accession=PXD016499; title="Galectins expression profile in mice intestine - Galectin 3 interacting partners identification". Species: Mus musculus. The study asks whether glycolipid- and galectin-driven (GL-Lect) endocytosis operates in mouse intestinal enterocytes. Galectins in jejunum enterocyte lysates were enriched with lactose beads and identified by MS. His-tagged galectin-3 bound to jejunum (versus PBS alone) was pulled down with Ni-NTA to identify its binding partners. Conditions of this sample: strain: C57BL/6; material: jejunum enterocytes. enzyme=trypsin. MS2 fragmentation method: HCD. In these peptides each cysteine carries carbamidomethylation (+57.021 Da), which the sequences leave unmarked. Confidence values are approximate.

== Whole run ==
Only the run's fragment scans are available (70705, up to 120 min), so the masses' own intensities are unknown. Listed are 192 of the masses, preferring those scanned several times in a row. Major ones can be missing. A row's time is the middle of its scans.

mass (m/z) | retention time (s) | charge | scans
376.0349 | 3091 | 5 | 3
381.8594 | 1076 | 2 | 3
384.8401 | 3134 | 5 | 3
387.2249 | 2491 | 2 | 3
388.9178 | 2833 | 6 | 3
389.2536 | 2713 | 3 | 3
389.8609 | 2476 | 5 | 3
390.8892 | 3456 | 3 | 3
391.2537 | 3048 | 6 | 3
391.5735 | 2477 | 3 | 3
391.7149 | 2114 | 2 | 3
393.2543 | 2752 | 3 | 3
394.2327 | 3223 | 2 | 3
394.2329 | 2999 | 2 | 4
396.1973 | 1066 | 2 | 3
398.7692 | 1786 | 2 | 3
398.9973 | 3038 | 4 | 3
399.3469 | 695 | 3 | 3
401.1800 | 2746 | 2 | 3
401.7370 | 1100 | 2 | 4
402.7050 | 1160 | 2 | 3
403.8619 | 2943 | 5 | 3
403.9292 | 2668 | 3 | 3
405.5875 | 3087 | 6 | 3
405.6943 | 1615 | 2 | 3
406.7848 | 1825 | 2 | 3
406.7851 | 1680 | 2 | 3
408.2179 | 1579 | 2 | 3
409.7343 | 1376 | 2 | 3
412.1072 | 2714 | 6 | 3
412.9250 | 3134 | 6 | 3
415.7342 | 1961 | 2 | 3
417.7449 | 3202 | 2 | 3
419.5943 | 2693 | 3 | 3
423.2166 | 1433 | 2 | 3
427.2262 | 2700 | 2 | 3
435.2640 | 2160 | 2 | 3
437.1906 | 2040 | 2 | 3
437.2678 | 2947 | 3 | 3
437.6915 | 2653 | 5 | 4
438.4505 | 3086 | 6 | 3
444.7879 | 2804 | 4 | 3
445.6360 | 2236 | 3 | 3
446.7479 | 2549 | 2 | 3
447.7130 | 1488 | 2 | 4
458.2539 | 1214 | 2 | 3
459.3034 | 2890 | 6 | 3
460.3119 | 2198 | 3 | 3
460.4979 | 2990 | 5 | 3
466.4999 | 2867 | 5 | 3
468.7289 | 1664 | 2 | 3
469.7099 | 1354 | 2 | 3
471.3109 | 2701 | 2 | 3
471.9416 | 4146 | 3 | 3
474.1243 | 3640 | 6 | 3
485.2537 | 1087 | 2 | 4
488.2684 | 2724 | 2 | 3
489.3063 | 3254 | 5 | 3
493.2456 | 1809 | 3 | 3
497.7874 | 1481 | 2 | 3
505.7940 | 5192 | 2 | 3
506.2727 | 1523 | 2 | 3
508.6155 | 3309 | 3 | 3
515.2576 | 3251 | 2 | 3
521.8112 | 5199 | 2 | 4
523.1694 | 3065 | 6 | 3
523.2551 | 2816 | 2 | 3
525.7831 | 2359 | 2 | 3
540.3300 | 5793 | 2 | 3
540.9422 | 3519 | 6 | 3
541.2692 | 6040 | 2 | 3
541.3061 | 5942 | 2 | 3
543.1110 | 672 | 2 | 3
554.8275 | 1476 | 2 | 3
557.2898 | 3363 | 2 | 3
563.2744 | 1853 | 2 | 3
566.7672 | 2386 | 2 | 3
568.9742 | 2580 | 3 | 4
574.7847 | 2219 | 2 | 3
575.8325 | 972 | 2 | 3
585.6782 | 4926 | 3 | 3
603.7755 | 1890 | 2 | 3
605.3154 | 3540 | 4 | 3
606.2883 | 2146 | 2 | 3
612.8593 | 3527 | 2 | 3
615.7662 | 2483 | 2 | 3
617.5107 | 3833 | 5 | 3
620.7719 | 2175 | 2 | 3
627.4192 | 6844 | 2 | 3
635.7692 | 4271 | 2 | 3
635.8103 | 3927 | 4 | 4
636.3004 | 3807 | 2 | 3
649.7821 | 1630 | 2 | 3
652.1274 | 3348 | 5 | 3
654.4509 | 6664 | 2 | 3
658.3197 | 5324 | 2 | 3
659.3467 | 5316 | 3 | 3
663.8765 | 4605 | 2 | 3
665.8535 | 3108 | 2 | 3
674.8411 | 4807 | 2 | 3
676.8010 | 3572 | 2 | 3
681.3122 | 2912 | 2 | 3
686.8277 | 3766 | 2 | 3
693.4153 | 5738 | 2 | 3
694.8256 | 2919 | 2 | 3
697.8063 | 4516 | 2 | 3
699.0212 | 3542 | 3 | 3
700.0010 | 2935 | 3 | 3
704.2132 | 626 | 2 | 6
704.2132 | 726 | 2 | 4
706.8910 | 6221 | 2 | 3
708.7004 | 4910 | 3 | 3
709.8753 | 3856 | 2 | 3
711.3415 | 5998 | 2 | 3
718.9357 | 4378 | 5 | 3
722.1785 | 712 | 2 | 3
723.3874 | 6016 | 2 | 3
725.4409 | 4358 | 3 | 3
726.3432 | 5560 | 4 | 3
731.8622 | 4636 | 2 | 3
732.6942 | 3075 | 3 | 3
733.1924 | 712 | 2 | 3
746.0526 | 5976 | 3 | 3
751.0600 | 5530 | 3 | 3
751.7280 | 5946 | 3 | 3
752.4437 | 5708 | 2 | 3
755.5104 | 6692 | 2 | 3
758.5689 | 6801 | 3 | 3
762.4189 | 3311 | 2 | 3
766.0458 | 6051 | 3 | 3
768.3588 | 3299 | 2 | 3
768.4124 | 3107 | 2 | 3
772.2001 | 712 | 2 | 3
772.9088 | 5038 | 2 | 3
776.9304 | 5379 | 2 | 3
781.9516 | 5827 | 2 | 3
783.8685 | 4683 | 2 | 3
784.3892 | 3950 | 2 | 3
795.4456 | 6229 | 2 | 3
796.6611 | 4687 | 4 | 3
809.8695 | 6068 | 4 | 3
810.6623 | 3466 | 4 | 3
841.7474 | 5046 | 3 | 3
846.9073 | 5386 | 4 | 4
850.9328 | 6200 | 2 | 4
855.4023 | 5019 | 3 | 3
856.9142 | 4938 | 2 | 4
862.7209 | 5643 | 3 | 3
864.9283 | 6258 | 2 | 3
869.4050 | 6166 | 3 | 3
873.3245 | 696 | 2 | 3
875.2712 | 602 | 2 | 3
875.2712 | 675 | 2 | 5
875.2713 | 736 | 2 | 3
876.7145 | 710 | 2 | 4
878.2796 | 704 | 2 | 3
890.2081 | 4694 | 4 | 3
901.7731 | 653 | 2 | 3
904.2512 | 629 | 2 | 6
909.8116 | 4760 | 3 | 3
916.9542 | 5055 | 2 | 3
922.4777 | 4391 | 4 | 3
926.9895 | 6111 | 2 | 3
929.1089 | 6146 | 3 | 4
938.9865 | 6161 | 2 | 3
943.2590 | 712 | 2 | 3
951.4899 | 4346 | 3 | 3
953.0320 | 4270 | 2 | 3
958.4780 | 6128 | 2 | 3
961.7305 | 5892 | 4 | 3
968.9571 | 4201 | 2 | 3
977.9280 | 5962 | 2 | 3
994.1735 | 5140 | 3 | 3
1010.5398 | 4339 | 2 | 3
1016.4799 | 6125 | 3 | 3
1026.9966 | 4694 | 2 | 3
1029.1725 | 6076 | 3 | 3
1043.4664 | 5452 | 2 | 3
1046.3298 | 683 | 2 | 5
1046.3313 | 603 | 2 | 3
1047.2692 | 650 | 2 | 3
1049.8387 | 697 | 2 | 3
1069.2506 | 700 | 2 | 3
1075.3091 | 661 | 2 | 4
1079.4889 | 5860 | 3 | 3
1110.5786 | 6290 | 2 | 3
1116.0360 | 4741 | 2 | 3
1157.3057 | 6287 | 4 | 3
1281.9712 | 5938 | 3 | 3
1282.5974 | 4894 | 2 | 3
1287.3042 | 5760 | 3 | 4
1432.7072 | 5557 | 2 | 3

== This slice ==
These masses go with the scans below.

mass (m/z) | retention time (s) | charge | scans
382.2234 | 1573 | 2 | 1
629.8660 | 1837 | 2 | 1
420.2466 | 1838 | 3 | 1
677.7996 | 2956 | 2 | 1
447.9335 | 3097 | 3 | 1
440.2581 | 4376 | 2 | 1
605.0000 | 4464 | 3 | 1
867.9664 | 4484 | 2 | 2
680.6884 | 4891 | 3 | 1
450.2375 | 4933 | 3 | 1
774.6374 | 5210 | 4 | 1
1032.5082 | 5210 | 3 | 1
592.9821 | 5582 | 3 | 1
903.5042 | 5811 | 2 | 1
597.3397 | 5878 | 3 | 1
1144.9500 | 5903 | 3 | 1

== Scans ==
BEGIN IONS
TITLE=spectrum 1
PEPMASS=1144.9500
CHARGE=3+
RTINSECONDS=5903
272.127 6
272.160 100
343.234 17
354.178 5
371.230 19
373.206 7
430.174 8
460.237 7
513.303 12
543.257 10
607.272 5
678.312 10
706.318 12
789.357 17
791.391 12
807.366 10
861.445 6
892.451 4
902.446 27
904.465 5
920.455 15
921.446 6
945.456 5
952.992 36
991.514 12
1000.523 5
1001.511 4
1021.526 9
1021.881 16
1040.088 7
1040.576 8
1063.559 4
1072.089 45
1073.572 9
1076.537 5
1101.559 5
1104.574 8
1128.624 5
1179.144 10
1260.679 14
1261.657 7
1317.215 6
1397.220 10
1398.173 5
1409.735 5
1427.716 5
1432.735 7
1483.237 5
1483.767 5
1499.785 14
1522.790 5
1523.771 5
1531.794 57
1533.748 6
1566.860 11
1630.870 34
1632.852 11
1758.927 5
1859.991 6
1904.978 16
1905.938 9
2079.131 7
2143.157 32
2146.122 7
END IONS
Suggested sequence: TGLVPTACLYTIPSVTKPSTQLLSLLAM[+15.9949]SPEK - 0.99
Peak identities: 373.206 [y3+], 460.237 [y4+], 607.272 [y5+], 678.312 [y6+], 791.391 [y7+], 904.465 [y8+], 991.514 [y9+], 1104.574 [y10+], 1630.870 [y15+], 1758.927 [y16+], 1859.991 [y17+], 2143.157 [y20+], 1072.089 [y20++], 1128.624 [y21++], 1179.144 [y22++], 1260.679 [y23++], 1317.215 [y24++], 1397.220 [y25++], 1432.735 [y26++], 1531.794 [y28++], 272.160 [b3+], 371.230 [b4+], 1076.537 [b10+], 1566.860 [y15-CH4SO+], 1040.088 [y20-CH4SO++], 1063.559 [y20-NH3++], 1522.790 [y28-H2O++], 343.234 [a4+], 430.174 [internal-PTAC], 513.303 [internal-PSVTK], 543.257 [internal-PTACL], 706.318 [internal-PTACLY]

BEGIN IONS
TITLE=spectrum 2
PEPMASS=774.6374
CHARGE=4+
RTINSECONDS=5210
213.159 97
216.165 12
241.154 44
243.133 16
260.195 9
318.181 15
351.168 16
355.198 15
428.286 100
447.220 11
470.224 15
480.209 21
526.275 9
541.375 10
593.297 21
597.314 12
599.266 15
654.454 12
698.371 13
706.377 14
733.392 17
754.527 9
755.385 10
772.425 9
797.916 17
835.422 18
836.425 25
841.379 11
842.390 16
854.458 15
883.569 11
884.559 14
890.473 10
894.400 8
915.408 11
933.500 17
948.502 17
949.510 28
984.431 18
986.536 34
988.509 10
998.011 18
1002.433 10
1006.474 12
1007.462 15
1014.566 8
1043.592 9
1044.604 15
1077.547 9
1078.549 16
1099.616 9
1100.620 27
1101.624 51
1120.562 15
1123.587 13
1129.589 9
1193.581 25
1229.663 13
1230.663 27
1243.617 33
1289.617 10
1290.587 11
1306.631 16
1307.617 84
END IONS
Suggested sequence: HFLQATGCSVESALEAASLHPAQMLGLEK - 0.90
Peak identities: 986.536 [y9+], 1123.587 [y10+], 733.392 [y14++], 797.916 [y15++], 854.458 [y16++], 933.500 [y18++], 998.011 [y19++], 526.275 [b4+], 597.314 [b5+], 698.371 [b6+], 755.385 [b7+], 915.408 [b8+], 1002.433 [b9+], 984.431 [b9-H2O+], 842.390 [b16-H2O++]
Further peaks fit a co-eluting peptide: FGLEGCEVLIPALK, 2+, precursor 773.42. Ions: 260.195 [y2+], 318.181 [b3+], 428.286 [y4+], 447.220 [b4+], 654.454 [y6+], 1099.616 [y10+]

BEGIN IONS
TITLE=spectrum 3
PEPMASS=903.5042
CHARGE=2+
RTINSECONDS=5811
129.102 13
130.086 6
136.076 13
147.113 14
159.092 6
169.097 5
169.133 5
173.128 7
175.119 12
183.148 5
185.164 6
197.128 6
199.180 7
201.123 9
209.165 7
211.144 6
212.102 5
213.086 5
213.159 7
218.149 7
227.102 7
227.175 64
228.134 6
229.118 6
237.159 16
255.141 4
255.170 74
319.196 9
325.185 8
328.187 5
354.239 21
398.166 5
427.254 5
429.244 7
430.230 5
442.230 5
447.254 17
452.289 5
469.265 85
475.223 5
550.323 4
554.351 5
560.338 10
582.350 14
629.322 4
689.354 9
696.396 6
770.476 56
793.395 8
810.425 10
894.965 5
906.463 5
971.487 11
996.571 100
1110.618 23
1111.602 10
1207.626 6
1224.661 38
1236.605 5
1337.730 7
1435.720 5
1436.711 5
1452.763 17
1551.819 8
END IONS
Suggested sequence: [+42.0106]-VLVDINNPEPLIQTAK - 0.80
Peak identities: 147.113 [y1+], 218.149 [y2+], 319.196 [y3+], 447.254 [y4+], 560.338 [y5+], 770.476 [y7+], 996.571 [y9+], 1110.618 [y10+], 1224.661 [y11+], 1337.730 [y12+], 1452.763 [y13+], 1551.819 [y14+], 255.170 [b2+], 354.239 [b3+], 469.265 [b4+], 582.350 [b5+], 696.396 [b6+], 810.425 [b7+], 129.102 [y1-H2O+], 130.086 [y1-NH3+], 201.123 [y2-NH3+], 429.244 [y4-H2O+], 430.230 [y4-NH3+], 1207.626 [y11-NH3+], 1435.720 [y13-NH3+], 237.159 [b2-H2O+], 793.395 [b7-NH3+], 227.175 [a2+], 554.351 [a5+], 183.148 [internal-PL-CO], 185.164 [internal-LV-CO], 211.144 [internal-PL], 212.102 [internal-NP], 213.159 [internal-LV], 227.102 [internal-PE], 228.134 [internal-IN], 229.118 [internal-DI], 328.187 [internal-LVD], 442.230 [internal-VDIN], 452.289 [internal-PLIQ], 550.323 [internal-PEPLI], 1436.711 [y13-NH3+ iso1]

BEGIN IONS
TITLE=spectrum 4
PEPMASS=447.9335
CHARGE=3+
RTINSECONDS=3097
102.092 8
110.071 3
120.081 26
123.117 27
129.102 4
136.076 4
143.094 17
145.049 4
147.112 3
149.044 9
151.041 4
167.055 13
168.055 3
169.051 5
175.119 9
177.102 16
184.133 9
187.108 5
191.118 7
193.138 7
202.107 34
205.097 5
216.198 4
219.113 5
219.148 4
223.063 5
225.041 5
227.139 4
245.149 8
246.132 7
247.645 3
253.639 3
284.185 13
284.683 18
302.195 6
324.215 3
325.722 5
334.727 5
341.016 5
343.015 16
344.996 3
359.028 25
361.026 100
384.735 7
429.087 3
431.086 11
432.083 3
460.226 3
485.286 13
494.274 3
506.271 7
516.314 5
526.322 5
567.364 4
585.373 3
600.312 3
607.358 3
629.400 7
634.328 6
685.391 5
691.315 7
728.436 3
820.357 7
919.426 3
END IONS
Suggested sequence: KAQGQSILEVLR - 0.90
Peak identities: 175.119 [y1+], 516.314 [y4+], 629.400 [y5+], 607.358 [y11++], 600.312 [b6+]

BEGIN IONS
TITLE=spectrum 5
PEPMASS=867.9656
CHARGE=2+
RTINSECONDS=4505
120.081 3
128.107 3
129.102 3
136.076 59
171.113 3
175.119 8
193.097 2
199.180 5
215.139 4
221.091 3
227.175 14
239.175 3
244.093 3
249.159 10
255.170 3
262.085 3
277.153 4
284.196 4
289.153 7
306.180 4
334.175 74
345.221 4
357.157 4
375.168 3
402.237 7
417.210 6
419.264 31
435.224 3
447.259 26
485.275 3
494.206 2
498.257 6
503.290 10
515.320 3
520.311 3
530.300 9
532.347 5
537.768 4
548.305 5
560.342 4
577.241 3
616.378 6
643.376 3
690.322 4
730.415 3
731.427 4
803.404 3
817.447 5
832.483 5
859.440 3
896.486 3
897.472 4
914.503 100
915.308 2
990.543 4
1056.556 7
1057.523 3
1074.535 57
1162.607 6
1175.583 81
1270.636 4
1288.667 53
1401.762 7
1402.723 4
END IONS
Suggested sequence: LGYILTCPSNLGTGLR - 0.99
Peak identities: 175.119 [y1+], 345.221 [y3+], 503.290 [y5+], 616.378 [y6+], 730.415 [y7+], 817.447 [y8+], 914.503 [y9+], 1074.535 [y10+], 537.768 [y10++], 1175.583 [y11+], 1288.667 [y12+], 1401.762 [y13+], 171.113 [b2+], 334.175 [b3+], 447.259 [b4+], 560.342 [b5+], 485.275 [y5-H2O+], 896.486 [y9-H2O+], 897.472 [y9-NH3+], 643.376 [b6-H2O+], 803.404 [b7-H2O+], 306.180 [a3+], 419.264 [a4+], 532.347 [a5+], 859.440 [prec-NH3++], 193.097 [internal-GY-CO], 199.180 [internal-IL-CO], 215.139 [internal-LT], 221.091 [internal-GY], 227.175 [internal-IL], 249.159 [internal-YI-CO], 262.085 [internal-TC], 277.153 [internal-YI], 357.157 [internal-LTC-H2O], 375.168 [internal-LTC], 136.076 [immonium Y]

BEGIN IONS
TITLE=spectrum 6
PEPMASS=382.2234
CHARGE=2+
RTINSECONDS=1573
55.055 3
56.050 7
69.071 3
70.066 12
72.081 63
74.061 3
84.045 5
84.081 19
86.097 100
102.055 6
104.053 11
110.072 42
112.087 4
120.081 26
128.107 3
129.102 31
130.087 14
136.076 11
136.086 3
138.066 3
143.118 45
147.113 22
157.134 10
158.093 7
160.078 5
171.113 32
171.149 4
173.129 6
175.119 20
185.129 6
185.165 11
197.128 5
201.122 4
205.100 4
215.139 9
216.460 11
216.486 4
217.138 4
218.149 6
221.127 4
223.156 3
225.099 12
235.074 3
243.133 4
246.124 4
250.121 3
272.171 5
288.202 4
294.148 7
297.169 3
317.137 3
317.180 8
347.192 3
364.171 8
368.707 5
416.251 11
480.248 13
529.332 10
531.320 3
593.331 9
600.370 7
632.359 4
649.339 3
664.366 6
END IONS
Suggested sequence: VAIVSM[+15.9949]K - 0.98
Peak identities: 147.113 [y1+], 294.148 [y2+], 480.248 [y4+], 593.331 [y5+], 297.169 [y5++], 664.366 [y6+], 171.113 [b2+], 129.102 [y1-H2O+], 130.087 [y1-NH3+], 317.180 [y3-CH4SO+], 416.251 [y4-CH4SO+], 529.332 [y5-CH4SO+], 600.370 [y6-CH4SO+], 143.118 [a2+], 157.134 [internal-AI-CO], 185.129 [internal-AI], 235.074 [internal-SM[+15.9949]], 72.081 [immonium V], 84.081 [immonium K-NH3], 86.097 [immonium L/I], 104.053 [immonium M]

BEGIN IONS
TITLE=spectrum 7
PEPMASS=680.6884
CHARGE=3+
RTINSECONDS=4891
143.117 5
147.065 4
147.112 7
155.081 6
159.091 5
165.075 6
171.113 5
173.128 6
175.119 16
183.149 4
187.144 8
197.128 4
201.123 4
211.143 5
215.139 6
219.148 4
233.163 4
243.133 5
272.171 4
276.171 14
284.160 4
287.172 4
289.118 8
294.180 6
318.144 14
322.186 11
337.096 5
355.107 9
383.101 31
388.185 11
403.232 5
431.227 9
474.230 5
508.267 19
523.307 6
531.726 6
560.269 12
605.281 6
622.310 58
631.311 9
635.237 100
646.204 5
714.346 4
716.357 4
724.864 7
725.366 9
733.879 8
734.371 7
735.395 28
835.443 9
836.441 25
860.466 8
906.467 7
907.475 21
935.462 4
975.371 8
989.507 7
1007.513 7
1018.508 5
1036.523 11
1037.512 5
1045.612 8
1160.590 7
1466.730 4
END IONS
Suggested sequence: unassigned

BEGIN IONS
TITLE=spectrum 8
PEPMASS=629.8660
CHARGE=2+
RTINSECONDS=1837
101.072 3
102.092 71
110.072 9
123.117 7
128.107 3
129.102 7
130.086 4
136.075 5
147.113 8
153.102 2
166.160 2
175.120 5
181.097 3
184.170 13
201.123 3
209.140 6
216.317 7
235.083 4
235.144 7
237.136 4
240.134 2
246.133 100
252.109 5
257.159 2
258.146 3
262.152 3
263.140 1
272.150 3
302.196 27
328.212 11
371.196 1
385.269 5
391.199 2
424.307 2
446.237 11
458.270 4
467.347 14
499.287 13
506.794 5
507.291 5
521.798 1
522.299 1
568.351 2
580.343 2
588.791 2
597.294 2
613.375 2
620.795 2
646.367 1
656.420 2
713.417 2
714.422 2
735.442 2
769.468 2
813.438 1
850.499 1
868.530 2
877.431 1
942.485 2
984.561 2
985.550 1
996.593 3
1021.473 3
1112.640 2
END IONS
Suggested sequence: VYQVRPQLQK - 0.90
Peak identities: 147.113 [y1+], 613.375 [y5+], 769.468 [y6+], 868.530 [y7+], 996.593 [y8+], 580.343 [y9++], 263.140 [b2+], 391.199 [b3+], 646.367 [b5+], 984.561 [b8+], 1112.640 [b9+], 129.102 [y1-H2O+], 130.086 [y1-NH3+], 257.159 [y2-H2O+], 258.146 [y2-NH3+], 499.287 [y4-NH3+], 235.144 [a2+], 101.072 [immonium Q], 136.075 [immonium Y]

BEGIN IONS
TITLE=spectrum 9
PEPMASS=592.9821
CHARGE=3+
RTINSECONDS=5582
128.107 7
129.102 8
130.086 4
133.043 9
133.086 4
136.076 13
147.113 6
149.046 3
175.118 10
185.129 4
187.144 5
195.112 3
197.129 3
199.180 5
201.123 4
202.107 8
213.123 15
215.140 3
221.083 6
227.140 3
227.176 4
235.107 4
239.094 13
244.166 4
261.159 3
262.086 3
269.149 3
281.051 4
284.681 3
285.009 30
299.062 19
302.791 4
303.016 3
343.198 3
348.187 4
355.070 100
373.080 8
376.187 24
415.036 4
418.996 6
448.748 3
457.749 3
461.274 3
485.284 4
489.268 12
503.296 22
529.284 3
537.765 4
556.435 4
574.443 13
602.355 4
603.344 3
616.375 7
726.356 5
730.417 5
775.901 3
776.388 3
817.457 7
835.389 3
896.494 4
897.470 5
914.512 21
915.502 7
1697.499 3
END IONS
Compared with scan 5, this peptide measures about 42.01 Da heavier. Recurring here: scan 5's y1+, y5+, y6+, y7+, y8+, y9+ and y10++. Shifted by that mass: that scan's b2+ to 213.123, b3+ to 376.187, b4+ to 489.268, b5+ to 602.355.
Suggested sequence: [+42.0106]-LGYILTCPSNLGTGLR - 0.90
Peak identities: 175.118 [y1+], 503.296 [y5+], 616.375 [y6+], 730.417 [y7+], 817.457 [y8+], 914.512 [y9+], 457.749 [y9++], 537.765 [y10++], 213.123 [b2+], 376.187 [b3+], 489.268 [b4+], 602.355 [b5+], 485.284 [y5-H2O+], 896.494 [y9-H2O+], 897.470 [y9-NH3+], 448.748 [y9-H2O++], 195.112 [b2-H2O+], 128.107 [a1+], 185.129 [a2+], 348.187 [a3+], 461.274 [a4+], 133.043 [immonium C(cam)], 136.076 [immonium Y]

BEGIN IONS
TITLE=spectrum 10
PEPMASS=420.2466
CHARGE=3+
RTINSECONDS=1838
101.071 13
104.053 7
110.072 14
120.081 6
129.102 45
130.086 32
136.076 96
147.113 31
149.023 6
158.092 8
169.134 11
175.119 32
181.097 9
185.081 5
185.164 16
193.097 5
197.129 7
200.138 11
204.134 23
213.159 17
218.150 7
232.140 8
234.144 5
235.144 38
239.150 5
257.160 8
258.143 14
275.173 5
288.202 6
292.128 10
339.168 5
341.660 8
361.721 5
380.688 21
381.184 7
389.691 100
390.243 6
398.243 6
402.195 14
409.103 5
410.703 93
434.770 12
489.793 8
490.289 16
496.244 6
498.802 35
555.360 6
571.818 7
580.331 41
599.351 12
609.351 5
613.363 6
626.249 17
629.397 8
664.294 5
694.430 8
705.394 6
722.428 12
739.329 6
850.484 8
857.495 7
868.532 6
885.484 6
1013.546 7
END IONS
The same neutral mass as scan 8, at another charge and at about the same time. The peaks in common include that scan's y1+, y5+, y7+ and y9++.
Suggested sequence: VYQVRPQLQK - 0.99
Peak identities: 147.113 [y1+], 275.173 [y2+], 613.363 [y5+], 868.532 [y7+], 434.770 [y7++], 498.802 [y8++], 580.331 [y9++], 129.102 [y1-H2O+], 130.086 [y1-NH3+], 257.160 [y2-H2O+], 258.143 [y2-NH3+], 490.289 [y8-NH3++], 571.818 [y9-NH3++], 235.144 [a2+], 101.071 [immonium Q], 136.076 [immonium Y]

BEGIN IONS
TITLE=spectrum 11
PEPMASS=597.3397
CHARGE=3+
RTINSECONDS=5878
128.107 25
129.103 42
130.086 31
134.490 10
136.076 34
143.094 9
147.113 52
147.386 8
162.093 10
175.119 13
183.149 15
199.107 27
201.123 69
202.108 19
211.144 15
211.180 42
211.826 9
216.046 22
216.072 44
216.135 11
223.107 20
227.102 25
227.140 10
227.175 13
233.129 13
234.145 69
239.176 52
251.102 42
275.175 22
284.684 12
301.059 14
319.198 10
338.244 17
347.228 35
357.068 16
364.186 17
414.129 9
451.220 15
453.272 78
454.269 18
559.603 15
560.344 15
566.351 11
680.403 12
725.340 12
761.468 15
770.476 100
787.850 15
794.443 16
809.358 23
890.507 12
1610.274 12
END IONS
Suggested sequence: [+26.0157]-VLVDINNPEPLIQTAK - 0.90
Peak identities: 147.113 [y1+], 319.198 [y3+], 560.344 [y5+], 770.476 [y7+], 239.176 [b2+], 338.244 [b3+], 453.272 [b4+], 566.351 [b5+], 680.403 [b6+], 794.443 [b7+], 129.103 [y1-H2O+], 130.086 [y1-NH3+], 201.123 [y2-NH3+], 211.180 [a2+]

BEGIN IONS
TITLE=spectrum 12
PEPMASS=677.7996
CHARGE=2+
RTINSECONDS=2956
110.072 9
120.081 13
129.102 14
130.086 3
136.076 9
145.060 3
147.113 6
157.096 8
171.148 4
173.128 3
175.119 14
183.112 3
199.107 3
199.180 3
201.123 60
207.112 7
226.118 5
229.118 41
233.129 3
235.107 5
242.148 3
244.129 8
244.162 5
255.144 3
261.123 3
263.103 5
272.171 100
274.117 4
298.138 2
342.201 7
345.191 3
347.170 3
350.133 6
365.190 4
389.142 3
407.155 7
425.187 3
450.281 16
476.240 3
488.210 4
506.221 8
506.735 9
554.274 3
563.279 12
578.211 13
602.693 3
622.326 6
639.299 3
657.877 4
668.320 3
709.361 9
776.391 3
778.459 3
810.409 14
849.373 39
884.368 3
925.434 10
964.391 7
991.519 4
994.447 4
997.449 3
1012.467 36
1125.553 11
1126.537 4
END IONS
Suggested sequence: VGSFDPYSDDPR - 0.99
Peak identities: 175.119 [y1+], 272.171 [y2+], 849.373 [y7+], 425.187 [y7++], 964.391 [y8+], 157.096 [b2+], 244.129 [b3+], 506.221 [b5+], 255.144 [y2-NH3+], 226.118 [b3-H2O+], 488.210 [b5-H2O+], 129.102 [a2+], 350.133 [internal-SFD], 407.155 [internal-GSFD], 578.211 [internal-PYSDD], 120.081 [immonium F], 136.076 [immonium Y]

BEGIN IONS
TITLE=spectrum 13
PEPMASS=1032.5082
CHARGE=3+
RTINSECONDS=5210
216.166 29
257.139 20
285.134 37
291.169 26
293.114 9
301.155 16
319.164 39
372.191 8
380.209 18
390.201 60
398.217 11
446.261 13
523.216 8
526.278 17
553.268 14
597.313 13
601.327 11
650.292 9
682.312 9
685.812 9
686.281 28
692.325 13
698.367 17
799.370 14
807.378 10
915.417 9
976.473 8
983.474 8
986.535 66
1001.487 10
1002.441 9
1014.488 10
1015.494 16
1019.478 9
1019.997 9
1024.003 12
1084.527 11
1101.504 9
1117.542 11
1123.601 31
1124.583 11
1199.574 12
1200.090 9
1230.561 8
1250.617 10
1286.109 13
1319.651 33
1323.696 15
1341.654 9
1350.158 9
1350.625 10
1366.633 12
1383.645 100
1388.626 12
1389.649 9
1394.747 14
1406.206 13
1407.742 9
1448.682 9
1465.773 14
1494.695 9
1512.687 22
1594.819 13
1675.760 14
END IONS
Same neutral mass as scan 2, at another charge and at about the same time. The peaks in common include that scan's b4+, b5+, b6+, b8+, b9+, y9+ and y10+.
Suggested sequence: HFLQATGCSVESALEAASLHPAQMLGLEK - 0.90
Peak identities: 446.261 [y4+], 986.535 [y9+], 1123.601 [y10+], 1323.696 [y12+], 1394.747 [y13+], 1465.773 [y14+], 1594.819 [y15+], 1199.574 [y23++], 1406.206 [y27++], 285.134 [b2+], 398.217 [b3+], 526.278 [b4+], 597.313 [b5+], 698.367 [b6+], 915.417 [b8+], 1002.441 [b9+], 1101.504 [b10+], 1230.561 [b11+], 1388.626 [b13+], 380.209 [b3-H2O+], 650.292 [b12-H2O++], 685.812 [b13-H2O++], 807.378 [b15-NH3++], 257.139 [a2+]

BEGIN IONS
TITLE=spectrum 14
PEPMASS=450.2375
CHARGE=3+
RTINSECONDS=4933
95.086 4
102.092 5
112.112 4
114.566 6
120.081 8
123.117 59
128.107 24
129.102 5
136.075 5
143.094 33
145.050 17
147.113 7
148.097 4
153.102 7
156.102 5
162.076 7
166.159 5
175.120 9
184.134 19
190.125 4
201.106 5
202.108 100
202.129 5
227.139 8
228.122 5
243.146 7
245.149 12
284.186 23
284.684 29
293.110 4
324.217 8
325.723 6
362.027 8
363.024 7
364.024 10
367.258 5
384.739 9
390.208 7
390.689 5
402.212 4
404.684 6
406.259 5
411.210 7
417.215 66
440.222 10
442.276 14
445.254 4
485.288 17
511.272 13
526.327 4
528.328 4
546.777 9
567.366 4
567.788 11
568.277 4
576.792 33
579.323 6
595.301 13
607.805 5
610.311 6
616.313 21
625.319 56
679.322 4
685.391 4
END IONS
Suggested sequence: VPMLELSVPGIR plus a calcium ion in place of two protons (+37.947 Da), site not determined - 0.40
Peak identities: 175.120 [y1+], 442.276 [y4+], 511.272 [y9++], 576.792 [y10++], 625.319 [y11++], 417.215 [y11+++], 567.788 [y10-H2O++], 568.277 [y10-NH3++], 616.313 [y11-H2O++]

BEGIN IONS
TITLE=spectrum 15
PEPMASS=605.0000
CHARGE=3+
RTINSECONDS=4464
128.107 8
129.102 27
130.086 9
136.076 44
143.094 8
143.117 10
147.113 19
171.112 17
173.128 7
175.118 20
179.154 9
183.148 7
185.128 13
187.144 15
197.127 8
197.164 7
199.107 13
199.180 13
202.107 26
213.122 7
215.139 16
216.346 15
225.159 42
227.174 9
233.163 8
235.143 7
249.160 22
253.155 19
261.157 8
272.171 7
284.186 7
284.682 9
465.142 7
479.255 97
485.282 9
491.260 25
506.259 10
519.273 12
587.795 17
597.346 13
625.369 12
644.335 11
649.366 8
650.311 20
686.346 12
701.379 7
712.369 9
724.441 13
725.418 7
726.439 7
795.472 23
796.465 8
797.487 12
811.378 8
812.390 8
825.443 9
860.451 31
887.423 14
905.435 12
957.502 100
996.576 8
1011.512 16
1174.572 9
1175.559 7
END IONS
Suggested sequence: TPTLILYGELDHTLAR - 0.99
Peak identities: 175.118 [y1+], 597.346 [y5+], 712.369 [y6+], 825.443 [y7+], 1011.512 [y9+], 506.259 [y9++], 1174.572 [y10+], 587.795 [y10++], 644.335 [y11++], 199.107 [b2+], 171.112 [a2+], 136.076 [immonium Y]

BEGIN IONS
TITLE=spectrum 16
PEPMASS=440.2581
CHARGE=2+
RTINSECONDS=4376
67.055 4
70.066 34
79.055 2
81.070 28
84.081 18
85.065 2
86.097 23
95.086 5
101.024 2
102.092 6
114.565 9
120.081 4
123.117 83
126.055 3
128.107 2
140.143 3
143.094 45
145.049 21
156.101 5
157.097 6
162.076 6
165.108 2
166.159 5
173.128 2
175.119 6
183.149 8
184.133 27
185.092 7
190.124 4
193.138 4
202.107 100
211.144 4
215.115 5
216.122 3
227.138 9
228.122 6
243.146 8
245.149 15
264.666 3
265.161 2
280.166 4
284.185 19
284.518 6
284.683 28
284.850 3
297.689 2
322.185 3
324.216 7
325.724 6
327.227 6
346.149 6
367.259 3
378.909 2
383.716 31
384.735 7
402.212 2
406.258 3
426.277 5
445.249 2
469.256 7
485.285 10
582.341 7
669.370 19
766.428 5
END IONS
Suggested sequence: LPSLFFR - 0.99
Peak identities: 175.119 [y1+], 322.185 [y2+], 469.256 [y3+], 582.341 [y4+], 669.370 [y5+], 766.428 [y6+], 383.716 [y6++], 211.144 [b2+], 280.166 [b3-H2O+], 183.149 [a2+], 70.066 [immonium P], 86.097 [immonium L/I], 120.081 [immonium F]

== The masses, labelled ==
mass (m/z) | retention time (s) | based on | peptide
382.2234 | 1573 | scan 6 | VAIVSM[+15.9949]K
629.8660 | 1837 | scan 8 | VYQVRPQLQK
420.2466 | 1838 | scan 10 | VYQVRPQLQK
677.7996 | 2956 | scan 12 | VGSFDPYSDDPR
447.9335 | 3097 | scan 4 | KAQGQSILEVLR
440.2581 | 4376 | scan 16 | LPSLFFR
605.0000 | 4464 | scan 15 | TPTLILYGELDHTLAR
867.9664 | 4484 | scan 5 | LGYILTCPSNLGTGLR
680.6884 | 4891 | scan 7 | unlabelled
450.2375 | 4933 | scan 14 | VPMLELSVPGIR + a calcium ion in place of two protons (+37.947 Da) (site open) (only a guess)
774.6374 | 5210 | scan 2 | HFLQATGCSVESALEAASLHPAQMLGLEK
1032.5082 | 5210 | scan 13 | HFLQATGCSVESALEAASLHPAQMLGLEK
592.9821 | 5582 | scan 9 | [+42.0106]-LGYILTCPSNLGTGLR
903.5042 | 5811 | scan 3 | [+42.0106]-VLVDINNPEPLIQTAK (uncertain)
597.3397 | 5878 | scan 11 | [+26.0157]-VLVDINNPEPLIQTAK
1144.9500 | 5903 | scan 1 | TGLVPTACLYTIPSVTKPSTQLLSLLAM[+15.9949]SPEK